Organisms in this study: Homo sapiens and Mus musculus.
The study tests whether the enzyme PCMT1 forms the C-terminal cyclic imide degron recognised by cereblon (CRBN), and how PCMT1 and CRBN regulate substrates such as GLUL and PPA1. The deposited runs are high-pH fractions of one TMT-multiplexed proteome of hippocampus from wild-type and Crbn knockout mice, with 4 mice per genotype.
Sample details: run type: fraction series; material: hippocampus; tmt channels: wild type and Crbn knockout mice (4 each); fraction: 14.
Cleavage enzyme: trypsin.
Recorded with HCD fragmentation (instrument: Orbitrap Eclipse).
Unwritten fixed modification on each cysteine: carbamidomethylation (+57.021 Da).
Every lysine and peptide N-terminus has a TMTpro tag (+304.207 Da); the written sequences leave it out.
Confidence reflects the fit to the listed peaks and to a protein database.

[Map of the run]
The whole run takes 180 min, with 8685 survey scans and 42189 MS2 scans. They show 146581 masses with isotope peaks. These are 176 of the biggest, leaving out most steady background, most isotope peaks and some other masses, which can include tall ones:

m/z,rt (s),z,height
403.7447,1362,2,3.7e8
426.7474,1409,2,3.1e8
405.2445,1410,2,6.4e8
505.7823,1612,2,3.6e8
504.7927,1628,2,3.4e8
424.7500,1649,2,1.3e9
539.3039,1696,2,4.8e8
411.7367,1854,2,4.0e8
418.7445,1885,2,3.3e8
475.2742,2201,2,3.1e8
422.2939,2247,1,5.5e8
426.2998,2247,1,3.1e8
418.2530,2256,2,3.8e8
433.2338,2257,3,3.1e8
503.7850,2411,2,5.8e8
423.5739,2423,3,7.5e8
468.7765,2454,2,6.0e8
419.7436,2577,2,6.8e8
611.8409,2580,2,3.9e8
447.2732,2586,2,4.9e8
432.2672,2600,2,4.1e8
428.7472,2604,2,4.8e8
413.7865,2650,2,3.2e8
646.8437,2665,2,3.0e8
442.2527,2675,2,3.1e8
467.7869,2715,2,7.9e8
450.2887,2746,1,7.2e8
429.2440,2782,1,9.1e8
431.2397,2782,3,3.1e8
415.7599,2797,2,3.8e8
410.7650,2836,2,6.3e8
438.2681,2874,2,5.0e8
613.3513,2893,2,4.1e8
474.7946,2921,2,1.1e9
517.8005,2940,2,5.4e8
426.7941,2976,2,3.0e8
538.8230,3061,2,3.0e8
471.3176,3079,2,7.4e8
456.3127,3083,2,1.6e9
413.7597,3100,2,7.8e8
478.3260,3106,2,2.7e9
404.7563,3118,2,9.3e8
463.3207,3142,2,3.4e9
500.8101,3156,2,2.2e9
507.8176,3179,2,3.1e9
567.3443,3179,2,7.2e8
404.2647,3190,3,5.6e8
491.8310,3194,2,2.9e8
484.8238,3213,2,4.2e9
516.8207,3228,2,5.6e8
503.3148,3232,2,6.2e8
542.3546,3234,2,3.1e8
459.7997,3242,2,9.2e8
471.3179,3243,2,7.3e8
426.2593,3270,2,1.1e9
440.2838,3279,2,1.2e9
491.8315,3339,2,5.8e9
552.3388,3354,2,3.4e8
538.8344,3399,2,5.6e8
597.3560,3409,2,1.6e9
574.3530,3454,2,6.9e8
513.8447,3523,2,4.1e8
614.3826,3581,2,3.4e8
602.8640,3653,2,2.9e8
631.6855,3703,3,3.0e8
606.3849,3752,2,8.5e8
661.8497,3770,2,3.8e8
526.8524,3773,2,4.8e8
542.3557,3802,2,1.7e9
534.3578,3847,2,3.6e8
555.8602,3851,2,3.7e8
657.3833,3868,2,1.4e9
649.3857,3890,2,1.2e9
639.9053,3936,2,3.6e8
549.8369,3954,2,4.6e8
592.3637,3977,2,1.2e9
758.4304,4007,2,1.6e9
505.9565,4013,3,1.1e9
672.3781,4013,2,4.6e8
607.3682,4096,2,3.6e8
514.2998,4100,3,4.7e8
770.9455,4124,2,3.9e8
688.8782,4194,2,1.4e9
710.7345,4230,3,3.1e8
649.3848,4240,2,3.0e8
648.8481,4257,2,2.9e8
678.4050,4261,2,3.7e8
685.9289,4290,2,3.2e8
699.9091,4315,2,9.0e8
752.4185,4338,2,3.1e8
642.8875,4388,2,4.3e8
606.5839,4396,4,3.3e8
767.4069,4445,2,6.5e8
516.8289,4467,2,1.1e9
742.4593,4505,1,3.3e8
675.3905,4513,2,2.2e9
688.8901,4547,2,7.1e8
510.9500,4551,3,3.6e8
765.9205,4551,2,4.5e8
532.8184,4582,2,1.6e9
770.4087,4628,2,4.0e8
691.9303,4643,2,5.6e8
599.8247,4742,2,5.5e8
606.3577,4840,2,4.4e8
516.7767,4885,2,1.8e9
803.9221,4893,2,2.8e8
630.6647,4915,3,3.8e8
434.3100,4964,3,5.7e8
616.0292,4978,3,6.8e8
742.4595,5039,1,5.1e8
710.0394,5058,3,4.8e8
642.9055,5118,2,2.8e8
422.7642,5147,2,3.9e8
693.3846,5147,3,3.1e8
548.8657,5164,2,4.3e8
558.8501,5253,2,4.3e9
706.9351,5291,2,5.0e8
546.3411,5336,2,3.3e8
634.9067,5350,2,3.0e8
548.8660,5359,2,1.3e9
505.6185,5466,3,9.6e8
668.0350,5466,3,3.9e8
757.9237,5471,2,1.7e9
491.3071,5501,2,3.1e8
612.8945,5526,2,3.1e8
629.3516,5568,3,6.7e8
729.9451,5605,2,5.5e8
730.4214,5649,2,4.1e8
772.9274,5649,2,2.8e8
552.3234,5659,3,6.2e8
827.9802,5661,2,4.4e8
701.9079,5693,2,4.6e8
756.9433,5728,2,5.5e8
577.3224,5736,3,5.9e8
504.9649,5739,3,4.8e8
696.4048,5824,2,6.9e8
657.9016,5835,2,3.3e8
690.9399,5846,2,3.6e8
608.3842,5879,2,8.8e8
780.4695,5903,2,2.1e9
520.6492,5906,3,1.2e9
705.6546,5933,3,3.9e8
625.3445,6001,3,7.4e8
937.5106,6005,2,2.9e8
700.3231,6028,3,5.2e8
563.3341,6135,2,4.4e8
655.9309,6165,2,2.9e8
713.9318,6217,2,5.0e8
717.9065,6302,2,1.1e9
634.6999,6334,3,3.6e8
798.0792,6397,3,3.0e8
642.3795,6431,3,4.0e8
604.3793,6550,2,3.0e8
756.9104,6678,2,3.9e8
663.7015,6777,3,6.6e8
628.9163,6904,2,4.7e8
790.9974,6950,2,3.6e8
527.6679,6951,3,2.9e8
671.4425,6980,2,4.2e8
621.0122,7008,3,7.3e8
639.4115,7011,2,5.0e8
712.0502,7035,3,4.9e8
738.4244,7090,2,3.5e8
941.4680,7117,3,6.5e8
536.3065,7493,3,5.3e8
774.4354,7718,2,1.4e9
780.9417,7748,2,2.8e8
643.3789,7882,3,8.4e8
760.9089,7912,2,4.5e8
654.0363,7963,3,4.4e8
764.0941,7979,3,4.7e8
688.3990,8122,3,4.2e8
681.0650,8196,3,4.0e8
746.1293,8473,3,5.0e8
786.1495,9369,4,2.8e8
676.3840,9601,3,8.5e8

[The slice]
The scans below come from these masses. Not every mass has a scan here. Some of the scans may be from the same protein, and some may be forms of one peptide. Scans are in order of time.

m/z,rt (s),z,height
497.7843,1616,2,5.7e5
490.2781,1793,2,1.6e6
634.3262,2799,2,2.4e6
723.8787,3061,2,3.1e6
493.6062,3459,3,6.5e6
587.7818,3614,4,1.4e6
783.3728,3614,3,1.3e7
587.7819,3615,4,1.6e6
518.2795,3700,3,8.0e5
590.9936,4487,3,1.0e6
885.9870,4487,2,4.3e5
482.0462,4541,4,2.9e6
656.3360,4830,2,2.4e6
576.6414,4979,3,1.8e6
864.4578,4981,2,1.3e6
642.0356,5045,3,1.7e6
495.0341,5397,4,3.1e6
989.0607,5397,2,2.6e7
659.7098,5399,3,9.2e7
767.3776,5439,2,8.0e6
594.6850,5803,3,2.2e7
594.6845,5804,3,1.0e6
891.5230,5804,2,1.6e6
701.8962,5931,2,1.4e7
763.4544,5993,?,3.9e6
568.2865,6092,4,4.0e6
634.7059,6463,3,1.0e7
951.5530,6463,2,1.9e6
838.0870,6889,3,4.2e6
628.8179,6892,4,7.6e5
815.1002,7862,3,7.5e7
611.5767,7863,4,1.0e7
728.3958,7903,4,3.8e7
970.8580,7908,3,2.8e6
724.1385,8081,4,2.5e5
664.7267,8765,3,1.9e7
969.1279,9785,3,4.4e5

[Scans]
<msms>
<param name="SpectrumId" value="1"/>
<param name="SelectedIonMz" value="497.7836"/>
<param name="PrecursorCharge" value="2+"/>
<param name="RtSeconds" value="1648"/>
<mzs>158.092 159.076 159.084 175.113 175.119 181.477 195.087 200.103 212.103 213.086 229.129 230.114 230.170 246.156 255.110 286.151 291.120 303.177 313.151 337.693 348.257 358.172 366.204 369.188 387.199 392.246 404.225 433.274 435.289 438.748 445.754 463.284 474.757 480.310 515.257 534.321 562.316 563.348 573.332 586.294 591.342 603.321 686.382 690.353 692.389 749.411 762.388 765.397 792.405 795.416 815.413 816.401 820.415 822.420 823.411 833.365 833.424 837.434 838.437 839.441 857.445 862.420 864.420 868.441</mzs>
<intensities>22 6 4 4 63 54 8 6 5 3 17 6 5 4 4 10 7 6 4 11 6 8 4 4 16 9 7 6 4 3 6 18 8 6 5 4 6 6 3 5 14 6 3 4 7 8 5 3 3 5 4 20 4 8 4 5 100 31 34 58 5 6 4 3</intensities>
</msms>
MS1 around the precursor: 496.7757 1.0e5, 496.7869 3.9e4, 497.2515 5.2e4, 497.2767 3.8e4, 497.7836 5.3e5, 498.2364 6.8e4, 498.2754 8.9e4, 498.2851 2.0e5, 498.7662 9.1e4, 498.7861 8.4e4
Marked peaks: 175.119 is y1 | 246.156 is y2 | 303.177 is y3 | 404.225 is y4 | 603.321 is y6 | 392.246 is b1 | 463.284 is b2 | 591.342 is b3 | 692.389 is b4 | 749.411 is b5 | 158.092 is y1-NH3 | 229.129 is y2-NH3 | 286.151 is y3-NH3 | 387.199 is y4-NH3 | 515.257 is y5-NH3 | 586.294 is y6-NH3 | 573.332 is b3-H2O | 435.289 is a2 | 563.348 is a3 | 212.103 is int TGA-H2O | 230.114 is int TGA | 358.172 is int AQTG
Peptide: SAQTGAR
Match probability: 98%
Protein: ATP-dependent RNA helicase DDX54 (Ddx54, Q8K4L0)

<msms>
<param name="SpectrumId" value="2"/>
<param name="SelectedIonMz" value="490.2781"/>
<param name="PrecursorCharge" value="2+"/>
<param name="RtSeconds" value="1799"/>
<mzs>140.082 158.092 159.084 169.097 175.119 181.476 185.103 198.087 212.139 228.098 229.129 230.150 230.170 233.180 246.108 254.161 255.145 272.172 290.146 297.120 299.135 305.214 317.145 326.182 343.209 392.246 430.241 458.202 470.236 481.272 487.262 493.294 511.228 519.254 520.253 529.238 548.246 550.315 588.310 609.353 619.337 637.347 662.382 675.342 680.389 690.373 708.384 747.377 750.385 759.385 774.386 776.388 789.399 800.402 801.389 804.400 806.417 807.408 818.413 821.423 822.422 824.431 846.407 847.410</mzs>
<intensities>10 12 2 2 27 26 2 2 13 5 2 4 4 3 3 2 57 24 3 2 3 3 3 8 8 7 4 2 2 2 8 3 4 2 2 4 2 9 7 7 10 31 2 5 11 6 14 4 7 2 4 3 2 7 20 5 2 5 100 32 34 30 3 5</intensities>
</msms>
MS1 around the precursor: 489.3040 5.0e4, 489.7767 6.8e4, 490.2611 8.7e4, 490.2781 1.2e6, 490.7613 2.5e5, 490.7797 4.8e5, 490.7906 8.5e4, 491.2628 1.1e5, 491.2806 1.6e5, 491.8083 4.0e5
Marked peaks: 175.119 is y1 | 272.172 is y2 | 343.209 is y3 | 430.241 is y4 | 487.262 is y5 | 588.310 is y6 | 392.246 is b1 | 493.294 is b2 | 550.315 is b3 | 637.347 is b4 | 708.384 is b5 | 158.092 is y1-NH3 | 254.161 is y2-H2O | 255.145 is y2-NH3 | 326.182 is y3-NH3 | 470.236 is y5-NH3 | 619.337 is b4-H2O | 690.373 is b5-H2O | 609.353 is a4 | 680.389 is a5 | 481.272 is p-H2O++ | 228.098 is int TGS-H2O | 246.108 is int TGS | 317.145 is int TGSA | 305.214 is intact tag
Peptide: STGSAPR
Match probability: 99%
Protein: Histone-lysine N-methyltransferase NSD2 (Nsd2, Q8BVE8)

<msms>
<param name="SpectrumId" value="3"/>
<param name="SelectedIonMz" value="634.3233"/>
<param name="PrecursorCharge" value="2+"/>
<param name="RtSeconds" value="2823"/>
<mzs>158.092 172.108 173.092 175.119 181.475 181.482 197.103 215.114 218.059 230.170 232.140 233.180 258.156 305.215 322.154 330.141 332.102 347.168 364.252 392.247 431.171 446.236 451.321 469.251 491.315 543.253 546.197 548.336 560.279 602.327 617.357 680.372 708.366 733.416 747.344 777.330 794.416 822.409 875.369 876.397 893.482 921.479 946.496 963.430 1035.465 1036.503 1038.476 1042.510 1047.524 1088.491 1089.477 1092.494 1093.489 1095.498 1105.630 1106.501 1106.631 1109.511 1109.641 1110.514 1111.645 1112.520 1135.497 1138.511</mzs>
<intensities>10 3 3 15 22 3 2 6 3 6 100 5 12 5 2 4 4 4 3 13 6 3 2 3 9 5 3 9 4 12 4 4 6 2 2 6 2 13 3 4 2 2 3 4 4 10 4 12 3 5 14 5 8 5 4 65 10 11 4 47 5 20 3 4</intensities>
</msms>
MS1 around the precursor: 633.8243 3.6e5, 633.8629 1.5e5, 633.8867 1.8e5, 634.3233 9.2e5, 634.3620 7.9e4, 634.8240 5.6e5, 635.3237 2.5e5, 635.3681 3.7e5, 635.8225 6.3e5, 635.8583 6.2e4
Marked peaks: 175.119 is y1 | 232.140 is y2 | 347.168 is y3 | 446.236 is y4 | 560.279 is y5 | 777.330 is y7 | 876.397 is y8 | 392.247 is b1 | 491.315 is b2 | 548.336 is b3 | 708.366 is b4 | 822.409 is b5 | 921.479 is b6 | 1036.503 is b7 | 158.092 is y1-NH3 | 215.114 is y2-NH3 | 330.141 is y3-NH3 | 543.253 is y5-NH3 | 364.252 is a1 | 680.372 is a4 | 794.416 is a5 | 893.482 is a6 | 332.102 is int GCN | 431.171 is int VGCN | 305.215 is intact tag
Peptide: SVGCNVDGR
Match probability: 99%
Protein: Large ribosomal subunit protein uL11 (Rpl12, P35979)

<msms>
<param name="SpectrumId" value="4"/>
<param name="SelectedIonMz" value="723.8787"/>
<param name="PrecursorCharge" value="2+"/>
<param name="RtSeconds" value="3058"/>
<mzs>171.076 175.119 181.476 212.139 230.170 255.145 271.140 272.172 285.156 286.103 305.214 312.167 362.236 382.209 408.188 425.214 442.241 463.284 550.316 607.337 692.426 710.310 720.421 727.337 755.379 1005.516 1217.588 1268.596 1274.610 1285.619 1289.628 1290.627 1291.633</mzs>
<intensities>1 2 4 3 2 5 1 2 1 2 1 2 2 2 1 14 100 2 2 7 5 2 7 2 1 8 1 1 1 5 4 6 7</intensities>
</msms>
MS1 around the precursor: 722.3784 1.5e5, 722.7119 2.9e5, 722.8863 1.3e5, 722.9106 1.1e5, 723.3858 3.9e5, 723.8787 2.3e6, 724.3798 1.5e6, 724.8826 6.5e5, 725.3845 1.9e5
Marked peaks: 175.119 is y1 | 272.172 is y2 | 442.241 is y4 | 727.337 is y7 | 362.236 is b1 | 463.284 is b2 | 550.316 is b3 | 607.337 is b4 | 720.421 is b5 | 1005.516 is b8 | 255.145 is y2-NH3 | 312.167 is y3-NH3 | 425.214 is y4-NH3 | 710.310 is y7-NH3 | 692.426 is a5 | 171.076 is int P[Oxidation]G | 286.103 is int P[Oxidation]GD | 305.214 is intact tag
Peptide: GTSGLP[Oxidation]GDP[Oxidation]GPR
Match probability: 70%
Protein: Complement C1q subcomponent subunit C (C1qc, Q02105), if the peptide is right

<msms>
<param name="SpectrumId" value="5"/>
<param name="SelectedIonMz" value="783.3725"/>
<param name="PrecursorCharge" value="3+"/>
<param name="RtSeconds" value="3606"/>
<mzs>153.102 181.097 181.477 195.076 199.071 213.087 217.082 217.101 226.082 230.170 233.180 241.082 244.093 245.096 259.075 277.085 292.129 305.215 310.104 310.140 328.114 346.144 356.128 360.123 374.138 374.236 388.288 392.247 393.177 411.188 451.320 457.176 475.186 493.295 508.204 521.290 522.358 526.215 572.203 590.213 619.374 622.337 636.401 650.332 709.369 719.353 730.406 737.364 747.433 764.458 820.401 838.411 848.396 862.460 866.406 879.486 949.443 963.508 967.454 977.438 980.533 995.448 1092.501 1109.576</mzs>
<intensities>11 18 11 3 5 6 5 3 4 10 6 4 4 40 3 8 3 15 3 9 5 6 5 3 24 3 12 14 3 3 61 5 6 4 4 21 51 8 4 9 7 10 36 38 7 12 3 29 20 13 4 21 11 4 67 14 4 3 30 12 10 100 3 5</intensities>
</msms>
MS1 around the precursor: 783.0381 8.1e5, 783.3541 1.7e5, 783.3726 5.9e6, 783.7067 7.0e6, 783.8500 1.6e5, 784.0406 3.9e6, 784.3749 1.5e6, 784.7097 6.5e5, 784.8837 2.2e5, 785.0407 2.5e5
Marked peaks: 451.320 is y1 | 522.358 is y2 | 636.401 is y3 | 764.458 is y4 | 879.486 is y5 | 980.533 is y6 | 1109.576 is y7 | 392.247 is b1 | 521.290 is b2 | 650.332 is b3 | 737.364 is b4 | 866.406 is b5 | 995.448 is b6 | 1092.501 is b7 | 619.374 is y3-NH3 | 747.433 is y4-NH3 | 862.460 is y5-NH3 | 963.508 is y6-NH3 | 719.353 is b4-H2O | 848.396 is b5-H2O | 977.438 is b6-H2O | 493.295 is a2 | 622.337 is a3 | 709.369 is a4 | 838.411 is a5 | 967.454 is a6 | 199.071 is int ES-H2O | 217.082 is int ES | 217.101 is int PM[Oxidation]-CO | 244.093 is int DQ | 245.096 is int PM[Oxidation] | 259.075 is int M[Oxidation]E-H2O | 277.085 is int M[Oxidation]E | 356.128 is int EPM[Oxidation]-H2O | 374.138 is int EPM[Oxidation] | 475.186 is int PM[Oxidation]ET | 590.213 is int PM[Oxidation]ETD | 305.215 is intact tag
Peptide: SEESEEPM[Oxidation]ETDQNAK
Match probability: 99%
Protein: Heat shock 70 kDa protein 4 (Hspa4, Q61316)

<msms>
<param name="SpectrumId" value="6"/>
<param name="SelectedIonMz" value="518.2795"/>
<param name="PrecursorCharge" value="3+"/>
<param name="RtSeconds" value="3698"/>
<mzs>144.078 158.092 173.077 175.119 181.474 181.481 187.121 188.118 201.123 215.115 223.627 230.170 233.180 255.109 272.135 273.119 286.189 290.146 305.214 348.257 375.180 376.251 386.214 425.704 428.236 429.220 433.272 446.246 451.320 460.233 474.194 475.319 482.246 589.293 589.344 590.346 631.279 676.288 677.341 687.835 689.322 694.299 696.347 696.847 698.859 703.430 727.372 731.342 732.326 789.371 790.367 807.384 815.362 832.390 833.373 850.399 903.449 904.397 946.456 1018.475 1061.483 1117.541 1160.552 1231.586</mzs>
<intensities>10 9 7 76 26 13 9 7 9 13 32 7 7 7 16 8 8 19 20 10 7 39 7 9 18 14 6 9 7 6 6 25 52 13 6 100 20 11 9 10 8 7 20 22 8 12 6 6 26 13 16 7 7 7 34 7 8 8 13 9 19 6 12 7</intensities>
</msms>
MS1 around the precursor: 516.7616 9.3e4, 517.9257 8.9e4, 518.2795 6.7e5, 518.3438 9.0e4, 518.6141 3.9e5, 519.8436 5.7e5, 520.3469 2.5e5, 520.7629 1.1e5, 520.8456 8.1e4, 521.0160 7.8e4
Marked peaks: 175.119 is y1 | 290.146 is y2 | 446.246 is y3 | 223.627 is y3++ | 375.180 is y6++ | 850.399 is y7 | 425.704 is y7++ | 482.246 is y8++ | 589.293 is y10++ | 376.251 is b1 | 475.319 is b2 | 590.346 is b3 | 703.430 is b4 | 158.092 is y1-NH3 | 272.135 is y2-H2O | 273.119 is y2-NH3 | 428.236 is y3-H2O | 429.220 is y3-NH3 | 215.115 is y3-NH3++ | 631.279 is y5-NH3 | 731.342 is y6-H2O | 732.326 is y6-NH3 | 832.390 is y7-H2O | 833.373 is y7-NH3 | 946.456 is y8-NH3 | 1061.483 is y9-NH3 | 1160.552 is y10-NH3 | 348.257 is a1 | 474.194 is int SDRD | 305.214 is intact tag
Peptide: AVDITTSDRDR
Match probability: 99%
Protein: Indian hedgehog protein (Ihh, P97812) (or a close relative)

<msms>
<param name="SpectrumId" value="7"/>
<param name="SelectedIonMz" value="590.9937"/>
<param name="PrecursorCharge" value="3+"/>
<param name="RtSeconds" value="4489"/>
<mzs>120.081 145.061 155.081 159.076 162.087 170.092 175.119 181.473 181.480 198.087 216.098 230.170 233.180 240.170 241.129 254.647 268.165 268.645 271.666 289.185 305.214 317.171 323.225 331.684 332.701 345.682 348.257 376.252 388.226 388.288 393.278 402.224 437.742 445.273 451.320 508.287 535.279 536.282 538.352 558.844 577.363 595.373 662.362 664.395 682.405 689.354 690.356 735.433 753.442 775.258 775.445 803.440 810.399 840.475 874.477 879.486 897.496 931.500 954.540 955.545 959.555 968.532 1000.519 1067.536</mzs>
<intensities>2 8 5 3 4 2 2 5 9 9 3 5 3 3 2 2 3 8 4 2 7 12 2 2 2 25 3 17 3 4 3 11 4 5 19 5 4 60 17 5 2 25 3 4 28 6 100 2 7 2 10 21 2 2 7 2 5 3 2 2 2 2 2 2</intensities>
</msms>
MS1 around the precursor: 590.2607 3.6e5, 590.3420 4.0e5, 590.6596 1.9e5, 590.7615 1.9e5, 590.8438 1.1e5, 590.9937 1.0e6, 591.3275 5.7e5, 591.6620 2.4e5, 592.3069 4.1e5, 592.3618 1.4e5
Marked peaks: 451.320 is y1 | 538.352 is y2 | 595.373 is y3 | 682.405 is y4 | 753.442 is y5 | 840.475 is y6 | 897.496 is y7 | 968.532 is y8 | 376.252 is b1 | 536.282 is b2 | 690.356 is b4 | 803.440 is b5 | 874.477 is b6 | 931.500 is b7 | 577.363 is y3-H2O | 289.185 is y3-H2O++ | 664.395 is y4-H2O | 332.701 is y4-H2O++ | 735.433 is y5-H2O | 879.486 is y7-H2O | 689.354 is y12-H2O++ | 1000.519 is b8-H2O | 348.257 is a1 | 508.287 is a2 | 662.362 is a4 | 775.445 is a5 | 145.061 is int GS | 155.081 is int PG | 159.076 is int SA | 198.087 is int AGS-H2O | 216.098 is int AGS | 268.165 is int PGL | 305.214 is intact tag
Peptide: ACPGLAGSASGSK
Match probability: 99%
Protein: Protein capicua homolog (Cic, Q924A2)

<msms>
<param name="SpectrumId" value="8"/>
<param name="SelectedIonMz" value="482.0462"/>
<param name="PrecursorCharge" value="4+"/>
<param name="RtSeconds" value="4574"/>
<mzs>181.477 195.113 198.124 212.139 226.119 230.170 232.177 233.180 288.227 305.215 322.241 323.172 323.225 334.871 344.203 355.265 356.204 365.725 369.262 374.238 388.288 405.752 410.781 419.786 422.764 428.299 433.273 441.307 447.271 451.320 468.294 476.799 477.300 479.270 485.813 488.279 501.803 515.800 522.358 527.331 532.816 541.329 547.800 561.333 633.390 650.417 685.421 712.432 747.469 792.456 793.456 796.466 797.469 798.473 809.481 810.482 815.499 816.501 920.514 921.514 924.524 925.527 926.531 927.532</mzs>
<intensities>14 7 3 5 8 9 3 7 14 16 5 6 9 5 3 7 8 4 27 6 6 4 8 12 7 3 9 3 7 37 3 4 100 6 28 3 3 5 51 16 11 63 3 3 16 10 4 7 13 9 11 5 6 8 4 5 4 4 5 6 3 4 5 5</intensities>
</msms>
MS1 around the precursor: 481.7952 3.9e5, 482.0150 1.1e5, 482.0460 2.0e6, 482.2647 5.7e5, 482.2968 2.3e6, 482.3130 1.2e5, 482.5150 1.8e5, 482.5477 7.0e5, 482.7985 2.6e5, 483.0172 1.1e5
Marked peaks: 451.320 is y1 | 522.358 is y2 | 650.417 is y3 | 747.469 is y4 | 374.238 is y4++ | 422.764 is y5++ | 369.262 is b1++ | 419.786 is b2++ | 477.300 is b3++ | 541.329 is b4++ | 633.390 is y3-NH3 | 365.725 is y4-NH3++ | 410.781 is b2-H2O++ | 468.294 is b3-H2O++ | 532.816 is b4-NH3++ | 195.113 is int PP | 198.124 is int QP-CO | 226.119 is int QP | 323.172 is int QPP | 305.215 is intact tag
Peptide: KTDQPPQAK
Match probability: 99%
Protein: Heat shock 70 kDa protein 4 (Hspa4, Q61316)

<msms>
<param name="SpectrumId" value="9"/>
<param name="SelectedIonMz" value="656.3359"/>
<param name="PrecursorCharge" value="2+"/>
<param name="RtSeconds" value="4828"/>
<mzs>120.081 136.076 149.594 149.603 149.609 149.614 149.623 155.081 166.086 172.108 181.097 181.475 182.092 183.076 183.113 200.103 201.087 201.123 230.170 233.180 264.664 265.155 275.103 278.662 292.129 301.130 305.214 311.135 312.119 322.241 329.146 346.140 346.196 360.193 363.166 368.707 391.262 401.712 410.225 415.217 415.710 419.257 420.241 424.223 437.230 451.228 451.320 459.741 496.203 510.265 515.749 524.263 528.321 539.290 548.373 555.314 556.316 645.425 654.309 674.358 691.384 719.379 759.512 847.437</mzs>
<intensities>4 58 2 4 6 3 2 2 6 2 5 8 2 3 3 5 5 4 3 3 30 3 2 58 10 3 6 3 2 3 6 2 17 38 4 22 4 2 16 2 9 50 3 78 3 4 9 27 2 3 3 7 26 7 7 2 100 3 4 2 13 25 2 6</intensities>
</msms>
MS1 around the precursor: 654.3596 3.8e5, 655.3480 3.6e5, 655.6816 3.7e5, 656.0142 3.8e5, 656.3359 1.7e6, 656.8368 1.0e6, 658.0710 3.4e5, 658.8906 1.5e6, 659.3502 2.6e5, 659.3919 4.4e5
Marked peaks: 166.086 is y1 | 265.155 is y2 | 419.257 is b1 | 556.316 is b2 | 719.379 is b3 | 847.437 is b4 | 424.223 is b4++ | 459.741 is b5++ | 524.263 is b6++ | 539.290 is b2-NH3 | 415.217 is b4-H2O++ | 415.710 is b4-NH3++ | 451.228 is b5-NH3++ | 515.749 is b6-NH3++ | 391.262 is a1 | 528.321 is a2 | 691.384 is a3 | 172.108 is int QA-CO | 183.076 is int AE-H2O | 200.103 is int QA | 201.087 is int AE | 292.129 is int YQ | 301.130 is int HY | 311.135 is int QAE-H2O | 329.146 is int QAE | 363.166 is int YQA | 120.081 is F immonium | 136.076 is Y immonium | 305.214 is intact tag
Peptide: NHYQAEVF
Match probability: 99%
Protein: Alpha-1-antitrypsin 1-2 (Serpina1b, P22599) (or a close relative)

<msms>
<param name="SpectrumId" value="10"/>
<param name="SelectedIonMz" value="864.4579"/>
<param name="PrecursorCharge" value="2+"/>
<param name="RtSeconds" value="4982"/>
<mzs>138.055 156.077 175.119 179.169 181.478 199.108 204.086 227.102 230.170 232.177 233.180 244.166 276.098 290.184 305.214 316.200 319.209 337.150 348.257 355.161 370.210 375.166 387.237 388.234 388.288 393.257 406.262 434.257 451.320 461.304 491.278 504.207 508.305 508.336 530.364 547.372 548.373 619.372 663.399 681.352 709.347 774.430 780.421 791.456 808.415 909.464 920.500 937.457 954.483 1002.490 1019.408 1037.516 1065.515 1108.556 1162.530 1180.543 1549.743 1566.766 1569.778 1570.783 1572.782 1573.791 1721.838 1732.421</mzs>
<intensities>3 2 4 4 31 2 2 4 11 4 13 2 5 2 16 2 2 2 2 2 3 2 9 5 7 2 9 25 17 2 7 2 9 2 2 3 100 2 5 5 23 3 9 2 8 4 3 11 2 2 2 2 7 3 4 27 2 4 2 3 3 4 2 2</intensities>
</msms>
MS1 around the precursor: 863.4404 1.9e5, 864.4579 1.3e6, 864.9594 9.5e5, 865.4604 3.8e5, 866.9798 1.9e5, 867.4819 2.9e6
Marked peaks: 451.320 is y1 | 548.373 is y2 | 663.399 is y3 | 791.456 is y4 | 920.500 is y5 | 434.257 is b1 | 491.278 is b2 | 709.347 is b3 | 808.415 is b4 | 937.457 is b5 | 1065.515 is b6 | 1180.543 is b7 | 530.364 is y2-H2O | 774.430 is y4-NH3 | 1162.530 is b7-H2O | 406.262 is a1 | 681.352 is a3 | 780.421 is a4 | 909.464 is a5 | 1037.516 is a6 | 276.098 is int GW[Dioxidation] | 375.166 is int GW[Dioxidation]V | 504.207 is int GW[Dioxidation]VE | 305.214 is intact tag
Peptide: EGW[Dioxidation]VEQDPK
Match probability: 90%
Protein: Glycerol kinase (Gk, Q64516) (or a close relative)

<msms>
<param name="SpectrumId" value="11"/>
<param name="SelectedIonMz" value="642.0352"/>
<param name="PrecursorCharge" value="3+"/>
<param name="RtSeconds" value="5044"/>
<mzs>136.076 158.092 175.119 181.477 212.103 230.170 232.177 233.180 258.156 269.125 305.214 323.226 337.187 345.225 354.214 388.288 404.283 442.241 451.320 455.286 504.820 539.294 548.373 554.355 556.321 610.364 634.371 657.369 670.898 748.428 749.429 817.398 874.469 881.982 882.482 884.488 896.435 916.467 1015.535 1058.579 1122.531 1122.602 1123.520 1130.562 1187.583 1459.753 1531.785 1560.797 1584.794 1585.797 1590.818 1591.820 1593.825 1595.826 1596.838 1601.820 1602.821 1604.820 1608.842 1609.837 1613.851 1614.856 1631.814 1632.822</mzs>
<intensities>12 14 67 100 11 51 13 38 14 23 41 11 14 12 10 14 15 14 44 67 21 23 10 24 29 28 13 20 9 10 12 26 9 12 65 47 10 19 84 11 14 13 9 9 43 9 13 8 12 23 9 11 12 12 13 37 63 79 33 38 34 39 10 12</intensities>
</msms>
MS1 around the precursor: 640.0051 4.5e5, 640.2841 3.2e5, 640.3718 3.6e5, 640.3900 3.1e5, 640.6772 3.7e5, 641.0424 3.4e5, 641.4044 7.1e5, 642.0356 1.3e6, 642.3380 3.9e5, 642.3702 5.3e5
Marked peaks: 175.119 is y1 | 345.225 is y3 | 556.321 is y5 | 657.369 is y6 | 817.398 is y7 | 916.467 is y8 | 1015.535 is y9 | 1130.562 is y10 | 1187.583 is y11 | 455.286 is b3++ | 504.820 is b4++ | 554.355 is b5++ | 634.371 is b6++ | 158.092 is y1-NH3 | 442.241 is y4-NH3 | 539.294 is y5-NH3 | 269.125 is int PNG | 305.214 is intact tag
Peptide: KGDVVCTPNGIR
Match probability: 99%
Protein: Protein capicua homolog (Cic, Q924A2)

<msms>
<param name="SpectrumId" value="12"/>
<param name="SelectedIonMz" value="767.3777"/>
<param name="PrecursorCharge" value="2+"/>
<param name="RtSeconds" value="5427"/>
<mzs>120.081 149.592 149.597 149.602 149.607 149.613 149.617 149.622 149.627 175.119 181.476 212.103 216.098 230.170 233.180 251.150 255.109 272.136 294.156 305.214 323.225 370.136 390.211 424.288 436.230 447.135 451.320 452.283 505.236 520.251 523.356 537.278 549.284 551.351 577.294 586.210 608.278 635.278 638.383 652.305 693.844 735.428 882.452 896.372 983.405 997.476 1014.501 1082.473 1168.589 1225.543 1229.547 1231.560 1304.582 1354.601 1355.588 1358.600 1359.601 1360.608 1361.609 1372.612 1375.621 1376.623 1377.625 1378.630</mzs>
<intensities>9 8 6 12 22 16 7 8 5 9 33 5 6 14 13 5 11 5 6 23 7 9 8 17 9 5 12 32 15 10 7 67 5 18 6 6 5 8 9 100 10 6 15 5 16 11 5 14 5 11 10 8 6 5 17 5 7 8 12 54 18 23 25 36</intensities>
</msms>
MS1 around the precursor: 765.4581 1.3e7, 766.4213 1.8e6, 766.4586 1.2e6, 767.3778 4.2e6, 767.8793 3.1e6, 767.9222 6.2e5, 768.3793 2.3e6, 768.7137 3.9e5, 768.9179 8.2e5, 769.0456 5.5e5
Marked peaks: 537.278 is y4 | 652.305 is y5 | 896.372 is y7 | 983.405 is y8 | 1082.473 is y9 | 452.283 is b1 | 551.351 is b2 | 638.383 is b3 | 882.452 is b5 | 997.476 is b6 | 577.294 is b7++ | 520.251 is y4-NH3 | 635.278 is y5-NH3 | 424.288 is a1 | 523.356 is a2 | 447.135 is int SEDD | 120.081 is F immonium | 305.214 is intact tag
Peptide: FVSEDDRNTF
Match probability: 99%
Protein: Heat shock 70 kDa protein 4 (Hspa4, Q61316)

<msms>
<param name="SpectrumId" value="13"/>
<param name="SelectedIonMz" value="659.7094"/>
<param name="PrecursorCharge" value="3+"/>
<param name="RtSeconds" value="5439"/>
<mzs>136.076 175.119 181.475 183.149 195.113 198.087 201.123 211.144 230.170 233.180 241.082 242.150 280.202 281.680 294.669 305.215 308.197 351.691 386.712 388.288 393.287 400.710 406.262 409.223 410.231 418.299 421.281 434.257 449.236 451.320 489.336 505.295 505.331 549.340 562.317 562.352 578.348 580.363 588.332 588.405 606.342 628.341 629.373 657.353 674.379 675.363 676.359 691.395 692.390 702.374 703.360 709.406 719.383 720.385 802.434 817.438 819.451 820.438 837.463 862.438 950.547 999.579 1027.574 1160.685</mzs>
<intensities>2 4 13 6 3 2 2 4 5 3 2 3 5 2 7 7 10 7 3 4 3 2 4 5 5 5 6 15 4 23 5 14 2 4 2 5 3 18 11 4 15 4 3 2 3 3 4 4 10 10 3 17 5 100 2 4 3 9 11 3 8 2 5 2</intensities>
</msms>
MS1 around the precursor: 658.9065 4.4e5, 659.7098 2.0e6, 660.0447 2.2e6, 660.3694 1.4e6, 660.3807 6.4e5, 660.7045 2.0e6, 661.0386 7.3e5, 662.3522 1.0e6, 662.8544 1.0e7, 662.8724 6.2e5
Marked peaks: 451.320 is y1 | 580.363 is y2 | 709.406 is y3 | 837.463 is y4 | 950.547 is y5 | 1160.685 is y7 | 629.373 is y8++ | 434.257 is b1 | 505.295 is b2 | 606.342 is b3 | 720.385 is b4 | 817.438 is b5 | 1027.574 is b7 | 562.352 is y2-H2O | 281.680 is y2-H2O++ | 691.395 is y3-H2O | 819.451 is y4-H2O | 820.438 is y4-NH3 | 410.231 is y4-H2O++ | 588.332 is b3-H2O | 702.374 is b4-H2O | 703.360 is b4-NH3 | 406.262 is a1 | 578.348 is a3 | 692.390 is a4 | 999.579 is a7 | 183.149 is int PI-CO | 195.113 is int PP | 211.144 is int PI | 242.150 is int IQ | 308.197 is int PPI | 421.281 is int PPII | 549.340 is int PPIIQ | 305.215 is intact tag
Peptide: EATNPPIIQEEK
Match probability: 99%
Protein: Protein disulfide-isomerase A3 (Pdia3, P27773)

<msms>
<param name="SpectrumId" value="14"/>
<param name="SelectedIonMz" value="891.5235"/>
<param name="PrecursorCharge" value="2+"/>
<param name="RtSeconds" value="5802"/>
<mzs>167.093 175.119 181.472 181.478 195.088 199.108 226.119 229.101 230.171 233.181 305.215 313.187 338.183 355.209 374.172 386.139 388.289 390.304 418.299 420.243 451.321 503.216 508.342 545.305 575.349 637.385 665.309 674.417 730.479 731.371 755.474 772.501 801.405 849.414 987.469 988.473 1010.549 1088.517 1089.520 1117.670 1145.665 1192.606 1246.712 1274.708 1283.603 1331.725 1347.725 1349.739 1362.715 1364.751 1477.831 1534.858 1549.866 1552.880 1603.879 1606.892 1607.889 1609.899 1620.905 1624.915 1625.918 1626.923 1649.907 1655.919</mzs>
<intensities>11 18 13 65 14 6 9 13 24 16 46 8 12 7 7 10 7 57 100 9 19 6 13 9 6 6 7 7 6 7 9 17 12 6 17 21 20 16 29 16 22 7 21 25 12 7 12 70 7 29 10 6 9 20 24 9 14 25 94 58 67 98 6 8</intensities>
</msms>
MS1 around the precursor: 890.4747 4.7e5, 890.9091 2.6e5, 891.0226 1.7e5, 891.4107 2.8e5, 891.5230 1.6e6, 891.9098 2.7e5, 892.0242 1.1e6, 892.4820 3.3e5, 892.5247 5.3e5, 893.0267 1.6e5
Marked peaks: 451.321 is y1 | 508.342 is y2 | 637.385 is y3 | 1010.549 is y6 | 1364.751 is y9 | 418.299 is b1 | 772.501 is b4 | 1145.665 is b7 | 1274.708 is b8 | 1331.725 is b9 | 1347.725 is y9-NH3 | 755.474 is b4-NH3 | 390.304 is a1 | 1117.670 is a7 | 1246.712 is a8 | 355.209 is int PTR | 374.172 is int PFE | 503.216 is int PFEE | 305.215 is intact tag
Peptide: IPTRPFEEGK
Match probability: 99%
Protein: Golgi reassembly-stacking protein 2 (Gorasp2, Q99JX3)

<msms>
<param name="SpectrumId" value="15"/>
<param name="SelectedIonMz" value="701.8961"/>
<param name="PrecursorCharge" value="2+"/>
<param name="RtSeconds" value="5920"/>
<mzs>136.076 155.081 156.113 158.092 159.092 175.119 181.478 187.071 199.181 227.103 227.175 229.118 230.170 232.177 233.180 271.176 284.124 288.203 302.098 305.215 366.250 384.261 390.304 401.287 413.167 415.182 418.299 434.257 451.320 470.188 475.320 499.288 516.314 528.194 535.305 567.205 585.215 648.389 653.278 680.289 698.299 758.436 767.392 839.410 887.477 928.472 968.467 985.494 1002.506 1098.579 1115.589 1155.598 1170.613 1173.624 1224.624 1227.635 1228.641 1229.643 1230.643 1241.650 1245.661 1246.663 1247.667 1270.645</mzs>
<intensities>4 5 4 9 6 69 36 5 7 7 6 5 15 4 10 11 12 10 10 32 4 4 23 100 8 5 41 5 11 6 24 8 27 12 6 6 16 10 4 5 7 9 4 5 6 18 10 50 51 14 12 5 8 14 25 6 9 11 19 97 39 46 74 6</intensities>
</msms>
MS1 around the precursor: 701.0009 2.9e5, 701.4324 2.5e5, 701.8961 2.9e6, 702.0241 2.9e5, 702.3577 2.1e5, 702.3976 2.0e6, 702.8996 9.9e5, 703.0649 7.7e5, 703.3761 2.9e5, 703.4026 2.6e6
Marked peaks: 175.119 is y1 | 288.203 is y2 | 401.287 is y3 | 516.314 is y4 | 928.472 is y8 | 985.494 is y9 | 418.299 is b1 | 475.320 is b2 | 758.436 is b5 | 887.477 is b6 | 1002.506 is b7 | 1115.589 is b8 | 158.092 is y1-NH3 | 271.176 is y2-NH3 | 384.261 is y3-NH3 | 499.288 is y4-NH3 | 968.467 is y9-NH3 | 390.304 is a1 | 155.081 is int GP | 187.071 is int EG | 199.181 is int LI-CO | 227.103 is int PE | 227.175 is int LI | 229.118 is int DL | 284.124 is int GPE | 302.098 is int GED | 413.167 is int PEGE | 415.182 is int GEDL | 528.194 is int PEGED | 305.215 is intact tag
Peptide: LGPEGEDLIR
Match probability: 99%
Protein: Neutral amino acid transporter A (Slc1a4, O35874)

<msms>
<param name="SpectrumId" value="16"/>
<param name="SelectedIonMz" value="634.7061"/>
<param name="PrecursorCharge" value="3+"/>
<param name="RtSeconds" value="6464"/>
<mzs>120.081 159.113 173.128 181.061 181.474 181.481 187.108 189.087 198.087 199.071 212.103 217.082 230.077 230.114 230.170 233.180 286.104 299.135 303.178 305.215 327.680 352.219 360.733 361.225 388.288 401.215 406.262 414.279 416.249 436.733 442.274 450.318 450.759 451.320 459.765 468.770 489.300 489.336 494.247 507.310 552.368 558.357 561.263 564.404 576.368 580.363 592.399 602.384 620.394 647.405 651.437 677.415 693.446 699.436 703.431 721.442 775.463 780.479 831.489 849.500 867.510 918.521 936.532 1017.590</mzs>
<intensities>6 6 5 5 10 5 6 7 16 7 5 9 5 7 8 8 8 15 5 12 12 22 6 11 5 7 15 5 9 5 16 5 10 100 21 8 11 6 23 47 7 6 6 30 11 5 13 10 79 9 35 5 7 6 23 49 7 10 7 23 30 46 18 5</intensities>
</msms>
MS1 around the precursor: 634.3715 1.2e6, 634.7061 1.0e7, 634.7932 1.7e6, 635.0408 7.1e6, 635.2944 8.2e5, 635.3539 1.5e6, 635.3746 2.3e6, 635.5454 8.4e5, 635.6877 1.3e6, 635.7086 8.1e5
Marked peaks: 451.320 is y1 | 564.404 is y2 | 651.437 is y3 | 780.479 is y4 | 867.510 is y5 | 406.262 is b1 | 507.310 is b2 | 620.394 is b3 | 721.442 is b4 | 849.500 is b5 | 936.532 is b6 | 489.300 is b2-H2O | 602.384 is b3-H2O | 703.431 is b4-H2O | 831.489 is b5-H2O | 918.521 is b6-H2O | 1017.590 is b7-H2O | 592.399 is a3 | 693.446 is a4 | 159.113 is int SV-CO | 187.108 is int SV | 189.087 is int SE-CO | 199.071 is int SE-H2O | 212.103 is int TQ-H2O | 217.082 is int SE | 230.114 is int TQ | 305.215 is intact tag
Peptide: TTLTQSVSESLK
Match probability: 99%
Protein: UMP-CMP kinase 2, mitochondrial (Cmpk2, Q3U5Q7)
Likely interfering peptide: LASAQQAEVFTK (3+), giving 489.336 is b2 | 552.368 is y2 | 576.368 is b3 | 647.405 is b4 | 699.436 is y3 | 775.463 is b5

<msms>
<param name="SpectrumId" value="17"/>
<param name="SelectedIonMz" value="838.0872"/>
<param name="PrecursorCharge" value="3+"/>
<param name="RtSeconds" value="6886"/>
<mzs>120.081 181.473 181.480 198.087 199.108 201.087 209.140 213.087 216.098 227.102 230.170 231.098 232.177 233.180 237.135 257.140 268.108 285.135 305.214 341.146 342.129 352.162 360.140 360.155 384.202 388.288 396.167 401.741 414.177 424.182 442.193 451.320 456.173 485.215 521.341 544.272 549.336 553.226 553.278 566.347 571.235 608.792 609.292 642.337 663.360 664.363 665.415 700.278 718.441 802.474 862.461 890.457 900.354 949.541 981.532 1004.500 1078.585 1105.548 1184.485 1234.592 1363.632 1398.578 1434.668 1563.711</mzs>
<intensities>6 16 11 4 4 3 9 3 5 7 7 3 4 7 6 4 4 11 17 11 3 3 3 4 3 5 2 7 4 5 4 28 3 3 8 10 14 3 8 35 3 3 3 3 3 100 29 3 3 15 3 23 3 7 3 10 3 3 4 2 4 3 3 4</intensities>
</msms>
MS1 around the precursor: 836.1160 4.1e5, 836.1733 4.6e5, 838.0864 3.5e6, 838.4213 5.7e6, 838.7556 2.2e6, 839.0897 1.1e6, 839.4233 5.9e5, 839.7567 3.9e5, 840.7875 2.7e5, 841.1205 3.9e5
Marked peaks: 451.320 is y1 | 566.347 is y2 | 665.415 is y3 | 802.474 is y4 | 401.741 is y4++ | 949.541 is y5 | 1078.585 is y6 | 549.336 is b2 | 664.363 is b3 | 890.457 is b5 | 1004.500 is b6 | 1105.548 is b7 | 1234.592 is b8 | 1363.632 is b9 | 1434.668 is b10 | 1563.711 is b11 | 521.341 is a2 | 862.461 is a5 | 198.087 is int NT-H2O | 199.108 is int PE-CO | 201.087 is int EA | 209.140 is int HV-CO | 213.087 is int DP | 216.098 is int NT | 227.102 is int PE | 231.098 is int TE | 237.135 is int HV | 257.140 is int FH-CO | 285.135 is int FH | 341.146 is int PEN | 342.129 is int DPE | 352.162 is int HVD | 360.140 is int TEE | 360.155 is int FDP | 384.202 is int FHV | 396.167 is int EFH-H2O | 414.177 is int EFH | 442.193 is int PENT | 456.173 is int DPEN | 485.215 is int AEFH | 571.235 is int PENTE | 700.278 is int PENTEE | 120.081 is F immonium | 305.214 is intact tag
Peptide: PFDPENTEEAEFHVDK
Match probability: 99%
Protein: Alpha-1-antitrypsin 1-2 (Serpina1b, P22599)

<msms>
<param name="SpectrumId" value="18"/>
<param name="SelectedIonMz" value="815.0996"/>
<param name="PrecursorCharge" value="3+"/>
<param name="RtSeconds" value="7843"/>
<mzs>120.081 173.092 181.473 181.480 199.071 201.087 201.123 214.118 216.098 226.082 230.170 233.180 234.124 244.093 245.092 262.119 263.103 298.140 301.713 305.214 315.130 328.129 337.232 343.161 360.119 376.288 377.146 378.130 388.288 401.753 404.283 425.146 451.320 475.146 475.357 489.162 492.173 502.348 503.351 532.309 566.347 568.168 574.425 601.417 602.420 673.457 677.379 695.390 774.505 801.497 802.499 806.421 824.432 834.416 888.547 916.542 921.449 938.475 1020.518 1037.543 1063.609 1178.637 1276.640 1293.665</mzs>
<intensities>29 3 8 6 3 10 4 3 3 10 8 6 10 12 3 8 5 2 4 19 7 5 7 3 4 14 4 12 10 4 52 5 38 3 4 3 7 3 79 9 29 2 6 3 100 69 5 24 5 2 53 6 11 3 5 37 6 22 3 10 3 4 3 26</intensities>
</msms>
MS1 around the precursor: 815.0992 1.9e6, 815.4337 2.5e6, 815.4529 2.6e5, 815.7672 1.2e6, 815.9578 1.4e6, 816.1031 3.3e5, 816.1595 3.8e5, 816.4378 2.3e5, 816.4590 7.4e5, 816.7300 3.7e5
Marked peaks: 451.320 is y1 | 566.347 is y2 | 695.390 is y3 | 824.432 is y4 | 938.475 is y5 | 1037.543 is y6 | 1020.518 is y15++ | 404.283 is b1 | 503.351 is b2 | 602.420 is b3 | 673.457 is b4 | 802.499 is b5 | 916.542 is b6 | 1063.609 is b7 | 1178.637 is b8 | 1293.665 is b9 | 677.379 is y3-H2O | 806.421 is y4-H2O | 1276.640 is b9-NH3 | 376.288 is a1 | 475.357 is a2 | 574.425 is a3 | 774.505 is a5 | 888.547 is a6 | 173.092 is int AE-CO | 201.087 is int AE | 214.118 is int VN | 216.098 is int EN-CO | 226.082 is int EN-H2O | 234.124 is int NF-CO | 244.093 is int EN | 262.119 is int NF | 263.103 is int FD | 315.130 is int AEN | 343.161 is int VNE | 377.146 is int NFD | 378.130 is int FDD | 492.173 is int NFDD | 120.081 is F immonium | 305.214 is intact tag
Peptide: VVVAENFDDIVNEEDK
Match probability: 99%
Protein: Protein disulfide-isomerase A3 (Pdia3, P27773)

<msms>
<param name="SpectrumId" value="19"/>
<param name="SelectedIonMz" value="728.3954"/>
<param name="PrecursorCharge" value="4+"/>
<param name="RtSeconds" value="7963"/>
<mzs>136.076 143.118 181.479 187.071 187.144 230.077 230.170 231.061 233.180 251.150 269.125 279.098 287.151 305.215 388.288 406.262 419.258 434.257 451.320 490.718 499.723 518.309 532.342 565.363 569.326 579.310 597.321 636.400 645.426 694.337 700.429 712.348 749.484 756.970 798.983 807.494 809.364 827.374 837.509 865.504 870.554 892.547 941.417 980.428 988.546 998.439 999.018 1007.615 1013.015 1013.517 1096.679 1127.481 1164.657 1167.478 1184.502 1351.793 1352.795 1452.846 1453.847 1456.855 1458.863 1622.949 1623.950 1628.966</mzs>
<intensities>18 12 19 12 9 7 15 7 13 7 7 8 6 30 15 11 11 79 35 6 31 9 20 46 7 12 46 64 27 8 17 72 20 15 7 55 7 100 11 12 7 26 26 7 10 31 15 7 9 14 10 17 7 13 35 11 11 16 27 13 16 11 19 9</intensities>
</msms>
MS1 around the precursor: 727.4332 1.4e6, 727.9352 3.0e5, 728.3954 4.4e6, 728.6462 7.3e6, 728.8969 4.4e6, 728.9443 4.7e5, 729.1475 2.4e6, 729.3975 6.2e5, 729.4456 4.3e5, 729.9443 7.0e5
Marked peaks: 451.320 is y1 | 565.363 is y2 | 636.400 is y3 | 749.484 is y4 | 1096.679 is y7 | 700.429 is y9++ | 756.970 is y10++ | 807.494 is y11++ | 892.547 is y13++ | 434.257 is b1 | 597.321 is b2 | 712.348 is b3 | 827.374 is b4 | 941.417 is b5 | 998.439 is b6 | 1127.481 is b7 | 1184.502 is b8 | 1013.015 is b15++ | 798.983 is y11-NH3++ | 579.310 is b2-H2O | 694.337 is b3-H2O | 809.364 is b4-H2O | 980.428 is b6-H2O | 1167.478 is b8-NH3 | 406.262 is a1 | 569.326 is a2 | 187.071 is int GE | 230.077 is int DN | 231.061 is int DD | 251.150 is int LH | 279.098 is int YD | 518.309 is int TIFR | 136.076 is Y immonium | 305.215 is intact tag | 1013.517 is b15++ isotope
Peptide: EYDDNGEGITIFRPLHLANK
Match probability: 99%
Protein: Protein disulfide-isomerase A3 (Pdia3, P27773)

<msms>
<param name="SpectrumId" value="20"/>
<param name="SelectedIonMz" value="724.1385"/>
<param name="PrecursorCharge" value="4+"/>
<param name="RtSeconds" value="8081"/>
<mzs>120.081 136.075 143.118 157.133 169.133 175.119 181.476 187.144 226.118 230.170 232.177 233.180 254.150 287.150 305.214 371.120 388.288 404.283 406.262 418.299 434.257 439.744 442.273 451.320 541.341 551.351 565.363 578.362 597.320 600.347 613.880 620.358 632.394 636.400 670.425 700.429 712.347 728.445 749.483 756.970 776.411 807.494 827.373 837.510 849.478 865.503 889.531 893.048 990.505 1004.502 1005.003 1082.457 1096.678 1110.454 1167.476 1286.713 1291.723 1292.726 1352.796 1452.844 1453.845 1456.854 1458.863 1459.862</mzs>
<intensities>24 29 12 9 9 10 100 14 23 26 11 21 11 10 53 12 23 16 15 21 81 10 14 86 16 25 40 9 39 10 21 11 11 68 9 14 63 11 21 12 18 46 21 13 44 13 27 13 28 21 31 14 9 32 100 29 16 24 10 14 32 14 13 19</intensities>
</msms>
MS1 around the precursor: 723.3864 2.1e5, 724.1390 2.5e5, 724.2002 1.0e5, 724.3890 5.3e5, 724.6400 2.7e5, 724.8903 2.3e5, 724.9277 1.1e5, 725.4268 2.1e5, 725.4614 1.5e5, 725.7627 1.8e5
Against scan 19, this peptide measures about 17.03 Da lighter. Recurring here: scan 19's y1, y2, y3, y4, y7, y9++, y10++ and y11++. Moved by the same mass, divided by the ion's charge: scan 19's b7 to 1110.454, b8 to 1167.476, b15++ to 1004.502.
Marked peaks: 451.320 is y1 | 565.363 is y2 | 636.400 is y3 | 749.483 is y4 | 1096.678 is y7 | 700.429 is y9++ | 756.970 is y10++ | 807.494 is y11++ | 434.257 is b1 | 597.320 is b2 | 712.347 is b3 | 827.373 is b4 | 1110.454 is b7 | 1167.476 is b8 | 1004.502 is b15++ | 406.262 is a1 | 1082.457 is a7 | 120.081 is F immonium | 136.075 is Y immonium | 305.214 is intact tag | 1005.003 is b15++ isotope
Peptide: EYDDN[Ammonia-loss]GEGITIFRPLHLANK
Match probability: 70%
Protein: Protein disulfide-isomerase A3 (Pdia3, P27773), if the peptide is right

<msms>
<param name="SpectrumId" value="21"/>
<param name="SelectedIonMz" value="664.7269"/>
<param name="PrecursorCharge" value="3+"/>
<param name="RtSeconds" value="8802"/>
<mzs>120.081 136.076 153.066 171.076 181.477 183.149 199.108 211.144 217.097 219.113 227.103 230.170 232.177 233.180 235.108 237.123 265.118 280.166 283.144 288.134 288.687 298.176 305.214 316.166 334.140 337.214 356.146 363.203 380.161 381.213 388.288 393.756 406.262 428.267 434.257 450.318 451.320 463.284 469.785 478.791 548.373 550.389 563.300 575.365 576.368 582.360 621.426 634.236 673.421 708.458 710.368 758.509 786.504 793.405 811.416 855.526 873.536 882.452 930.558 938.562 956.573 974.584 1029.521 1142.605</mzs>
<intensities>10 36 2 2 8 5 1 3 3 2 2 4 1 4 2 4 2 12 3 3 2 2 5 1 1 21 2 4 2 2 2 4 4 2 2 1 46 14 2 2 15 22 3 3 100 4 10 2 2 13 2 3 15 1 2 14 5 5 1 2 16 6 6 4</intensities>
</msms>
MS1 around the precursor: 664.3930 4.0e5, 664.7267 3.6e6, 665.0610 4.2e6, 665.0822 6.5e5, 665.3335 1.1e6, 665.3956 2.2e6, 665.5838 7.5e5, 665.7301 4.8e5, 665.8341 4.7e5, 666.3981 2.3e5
Marked peaks: 451.320 is y1 | 550.389 is y2 | 621.426 is y3 | 708.458 is y4 | 855.526 is y5 | 428.267 is y5++ | 406.262 is b1 | 463.284 is b2 | 576.368 is b3 | 673.421 is b4 | 786.504 is b5 | 873.536 is b6 | 974.584 is b7 | 956.573 is b7-H2O | 548.373 is a3 | 758.509 is a5 | 183.149 is int LP-CO | 211.144 is int LP | 217.097 is int FS-H2O | 235.108 is int FS | 237.123 is int TY-CO | 265.118 is int TY | 280.166 is int PLS-H2O | 298.176 is int PLS | 120.081 is F immonium | 136.076 is Y immonium | 305.214 is intact tag
Peptide: TGLPLSTYFSAVK
Match probability: 80%
Other possibilities: TGLPISTYFSAVK [20%]
These differ only by I and L, which have the same mass.
Protein: Glycerol kinase (Gk, Q64516) (or a close relative)

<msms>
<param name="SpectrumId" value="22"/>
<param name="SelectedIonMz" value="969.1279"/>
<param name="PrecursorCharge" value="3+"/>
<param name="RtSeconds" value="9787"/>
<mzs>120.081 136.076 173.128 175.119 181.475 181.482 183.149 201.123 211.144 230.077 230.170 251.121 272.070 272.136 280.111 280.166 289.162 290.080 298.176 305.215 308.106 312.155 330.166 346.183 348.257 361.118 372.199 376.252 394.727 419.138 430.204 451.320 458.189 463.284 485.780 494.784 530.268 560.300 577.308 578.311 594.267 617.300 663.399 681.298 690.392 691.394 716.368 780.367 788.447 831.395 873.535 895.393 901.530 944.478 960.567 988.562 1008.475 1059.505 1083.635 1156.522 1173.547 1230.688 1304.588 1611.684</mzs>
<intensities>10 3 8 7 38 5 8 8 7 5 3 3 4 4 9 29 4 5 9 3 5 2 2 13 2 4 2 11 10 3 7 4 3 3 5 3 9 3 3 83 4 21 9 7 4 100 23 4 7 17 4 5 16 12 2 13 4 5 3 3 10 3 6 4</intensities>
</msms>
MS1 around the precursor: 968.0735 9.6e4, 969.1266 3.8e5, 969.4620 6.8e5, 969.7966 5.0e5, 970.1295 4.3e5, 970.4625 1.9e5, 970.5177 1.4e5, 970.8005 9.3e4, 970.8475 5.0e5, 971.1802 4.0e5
Marked peaks: 175.119 is y1 | 289.162 is y2 | 594.267 is y5 | 681.298 is y6 | 780.367 is y7 | 895.393 is y8 | 1008.475 is y9 | 376.252 is b1 | 463.284 is b2 | 578.311 is b3 | 691.394 is b4 | 788.447 is b5 | 901.530 is b6 | 988.562 is b7 | 1230.688 is b9 | 272.136 is y2-NH3 | 372.199 is y3-CH4SO | 530.268 is y5-CH4SO | 617.300 is y6-CH4SO | 716.368 is y7-CH4SO | 831.395 is y8-CH4SO | 944.478 is y9-CH4SO | 1059.505 is y10-CH4SO | 1173.547 is y11-CH4SO | 1304.588 is y12-CH4SO | 1611.684 is y14-CH4SO | 560.300 is b3-H2O | 1083.635 is b8-H2O | 348.257 is a1 | 663.399 is a4 | 873.535 is a6 | 960.567 is a7 | 173.128 is int LS-CO | 183.149 is int LP-CO | 201.123 is int LS | 211.144 is int LP | 230.077 is int ND | 272.070 is int EC-H2O | 280.111 is int CF-CO | 280.166 is int PLS-H2O | 290.080 is int EC | 298.176 is int PLS | 308.106 is int CF | 312.155 is int SIE-H2O | 330.166 is int SIE | 361.118 is int MND | 458.189 is int NDID | 120.081 is F immonium | 305.215 is intact tag
Peptide: ASDLPLSIECFMNDIDVSGTM[Oxidation]NR
Match probability: 99%
Protein: Heat shock 70 kDa protein 4 (Hspa4, Q61316)

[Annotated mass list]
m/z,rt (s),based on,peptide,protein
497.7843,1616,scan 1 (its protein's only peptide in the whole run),SAQTGAR,Ddx54 (rests on one peptide)
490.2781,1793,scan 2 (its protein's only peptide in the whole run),STGSAPR,Nsd2 (rests on one peptide)
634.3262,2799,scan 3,SVGCNVDGR,Rpl12
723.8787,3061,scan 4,GTSGLP[Oxidation]GDP[Oxidation]GPR (uncertain),"C1qc, if the peptide is right"
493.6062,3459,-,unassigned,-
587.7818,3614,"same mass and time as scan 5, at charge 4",SEESEEPM[Oxidation]ETDQNAK,Hspa4
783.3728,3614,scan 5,SEESEEPM[Oxidation]ETDQNAK,Hspa4
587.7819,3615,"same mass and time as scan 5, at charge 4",SEESEEPM[Oxidation]ETDQNAK,Hspa4
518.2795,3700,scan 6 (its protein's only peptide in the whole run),AVDITTSDRDR,Ihh (or a close relative) (rests on one peptide)
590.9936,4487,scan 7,ACPGLAGSASGSK,Cic
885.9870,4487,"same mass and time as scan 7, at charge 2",ACPGLAGSASGSK,Cic
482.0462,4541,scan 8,KTDQPPQAK,Hspa4
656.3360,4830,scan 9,NHYQAEVF,Serpina1b (or a close relative)
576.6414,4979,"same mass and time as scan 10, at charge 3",EGW[Dioxidation]VEQDPK,Gk (or a close relative)
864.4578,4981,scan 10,EGW[Dioxidation]VEQDPK,Gk (or a close relative)
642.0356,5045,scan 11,KGDVVCTPNGIR,Cic
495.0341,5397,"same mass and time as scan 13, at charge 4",EATNPPIIQEEK,Pdia3
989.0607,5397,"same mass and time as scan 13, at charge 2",EATNPPIIQEEK,Pdia3
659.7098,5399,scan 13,EATNPPIIQEEK,Pdia3
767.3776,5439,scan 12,FVSEDDRNTF,Hspa4
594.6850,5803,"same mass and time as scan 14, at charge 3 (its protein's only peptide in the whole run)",IPTRPFEEGK,Gorasp2 (rests on one peptide)
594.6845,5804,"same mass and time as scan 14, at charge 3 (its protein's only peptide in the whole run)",IPTRPFEEGK,Gorasp2 (rests on one peptide)
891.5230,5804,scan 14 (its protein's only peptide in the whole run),IPTRPFEEGK,Gorasp2 (rests on one peptide)
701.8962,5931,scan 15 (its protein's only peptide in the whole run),LGPEGEDLIR,Slc1a4 (rests on one peptide)
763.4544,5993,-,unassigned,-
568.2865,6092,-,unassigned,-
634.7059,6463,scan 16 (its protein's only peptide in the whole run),TTLTQSVSESLK,Cmpk2 (rests on one peptide)
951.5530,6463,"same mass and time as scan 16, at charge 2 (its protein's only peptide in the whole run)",TTLTQSVSESLK,Cmpk2 (rests on one peptide)
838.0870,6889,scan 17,PFDPENTEEAEFHVDK,Serpina1b
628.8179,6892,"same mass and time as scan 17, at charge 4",PFDPENTEEAEFHVDK,Serpina1b
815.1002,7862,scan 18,VVVAENFDDIVNEEDK,Pdia3
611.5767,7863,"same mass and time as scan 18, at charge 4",VVVAENFDDIVNEEDK,Pdia3
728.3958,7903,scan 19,EYDDNGEGITIFRPLHLANK,Pdia3
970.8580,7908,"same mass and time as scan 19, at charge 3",EYDDNGEGITIFRPLHLANK,Pdia3
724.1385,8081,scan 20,EYDDN[Ammonia-loss]GEGITIFRPLHLANK (uncertain),"Pdia3, if the peptide is right"
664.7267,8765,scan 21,TGLPLSTYFSAVK (I or L uncertain),Gk (or a close relative)
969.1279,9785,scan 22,ASDLPLSIECFMNDIDVSGTM[Oxidation]NR,Hspa4

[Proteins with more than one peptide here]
- Scans 5, 8, 12 and 22: 4 peptides of Heat shock 70 kDa protein 4 (Hspa4, Q61316). These scans cover residues 281-303, 503-517, 562-570 and 640-649 of its 841 residues.
- Scans 7 and 11: 2 peptides of Protein capicua homolog (Cic, Q924A2). These scans cover residues 7-19 and 481-492 of its 2510 residues.
- Scans 9 and 17: 2 peptides of Alpha-1-antitrypsin 1-2 (Serpina1b, P22599). These scans cover residues 154-161 and 215-230 of its 413 residues. 1 of the peptides could also come from a close relative.
- Scans 10 and 21: 2 peptides of Glycerol kinase (Gk, Q64516). These scans cover residues 50-58 and 141-153 of its 559 residues. Each could also come from a close relative.
- Scans 13, 18 and 19: 3 peptides of Protein disulfide-isomerase A3 (Pdia3, P27773). These scans cover residues 195-214, 380-395 and 483-494 of its 505 residues. Scan 20 may belong here too.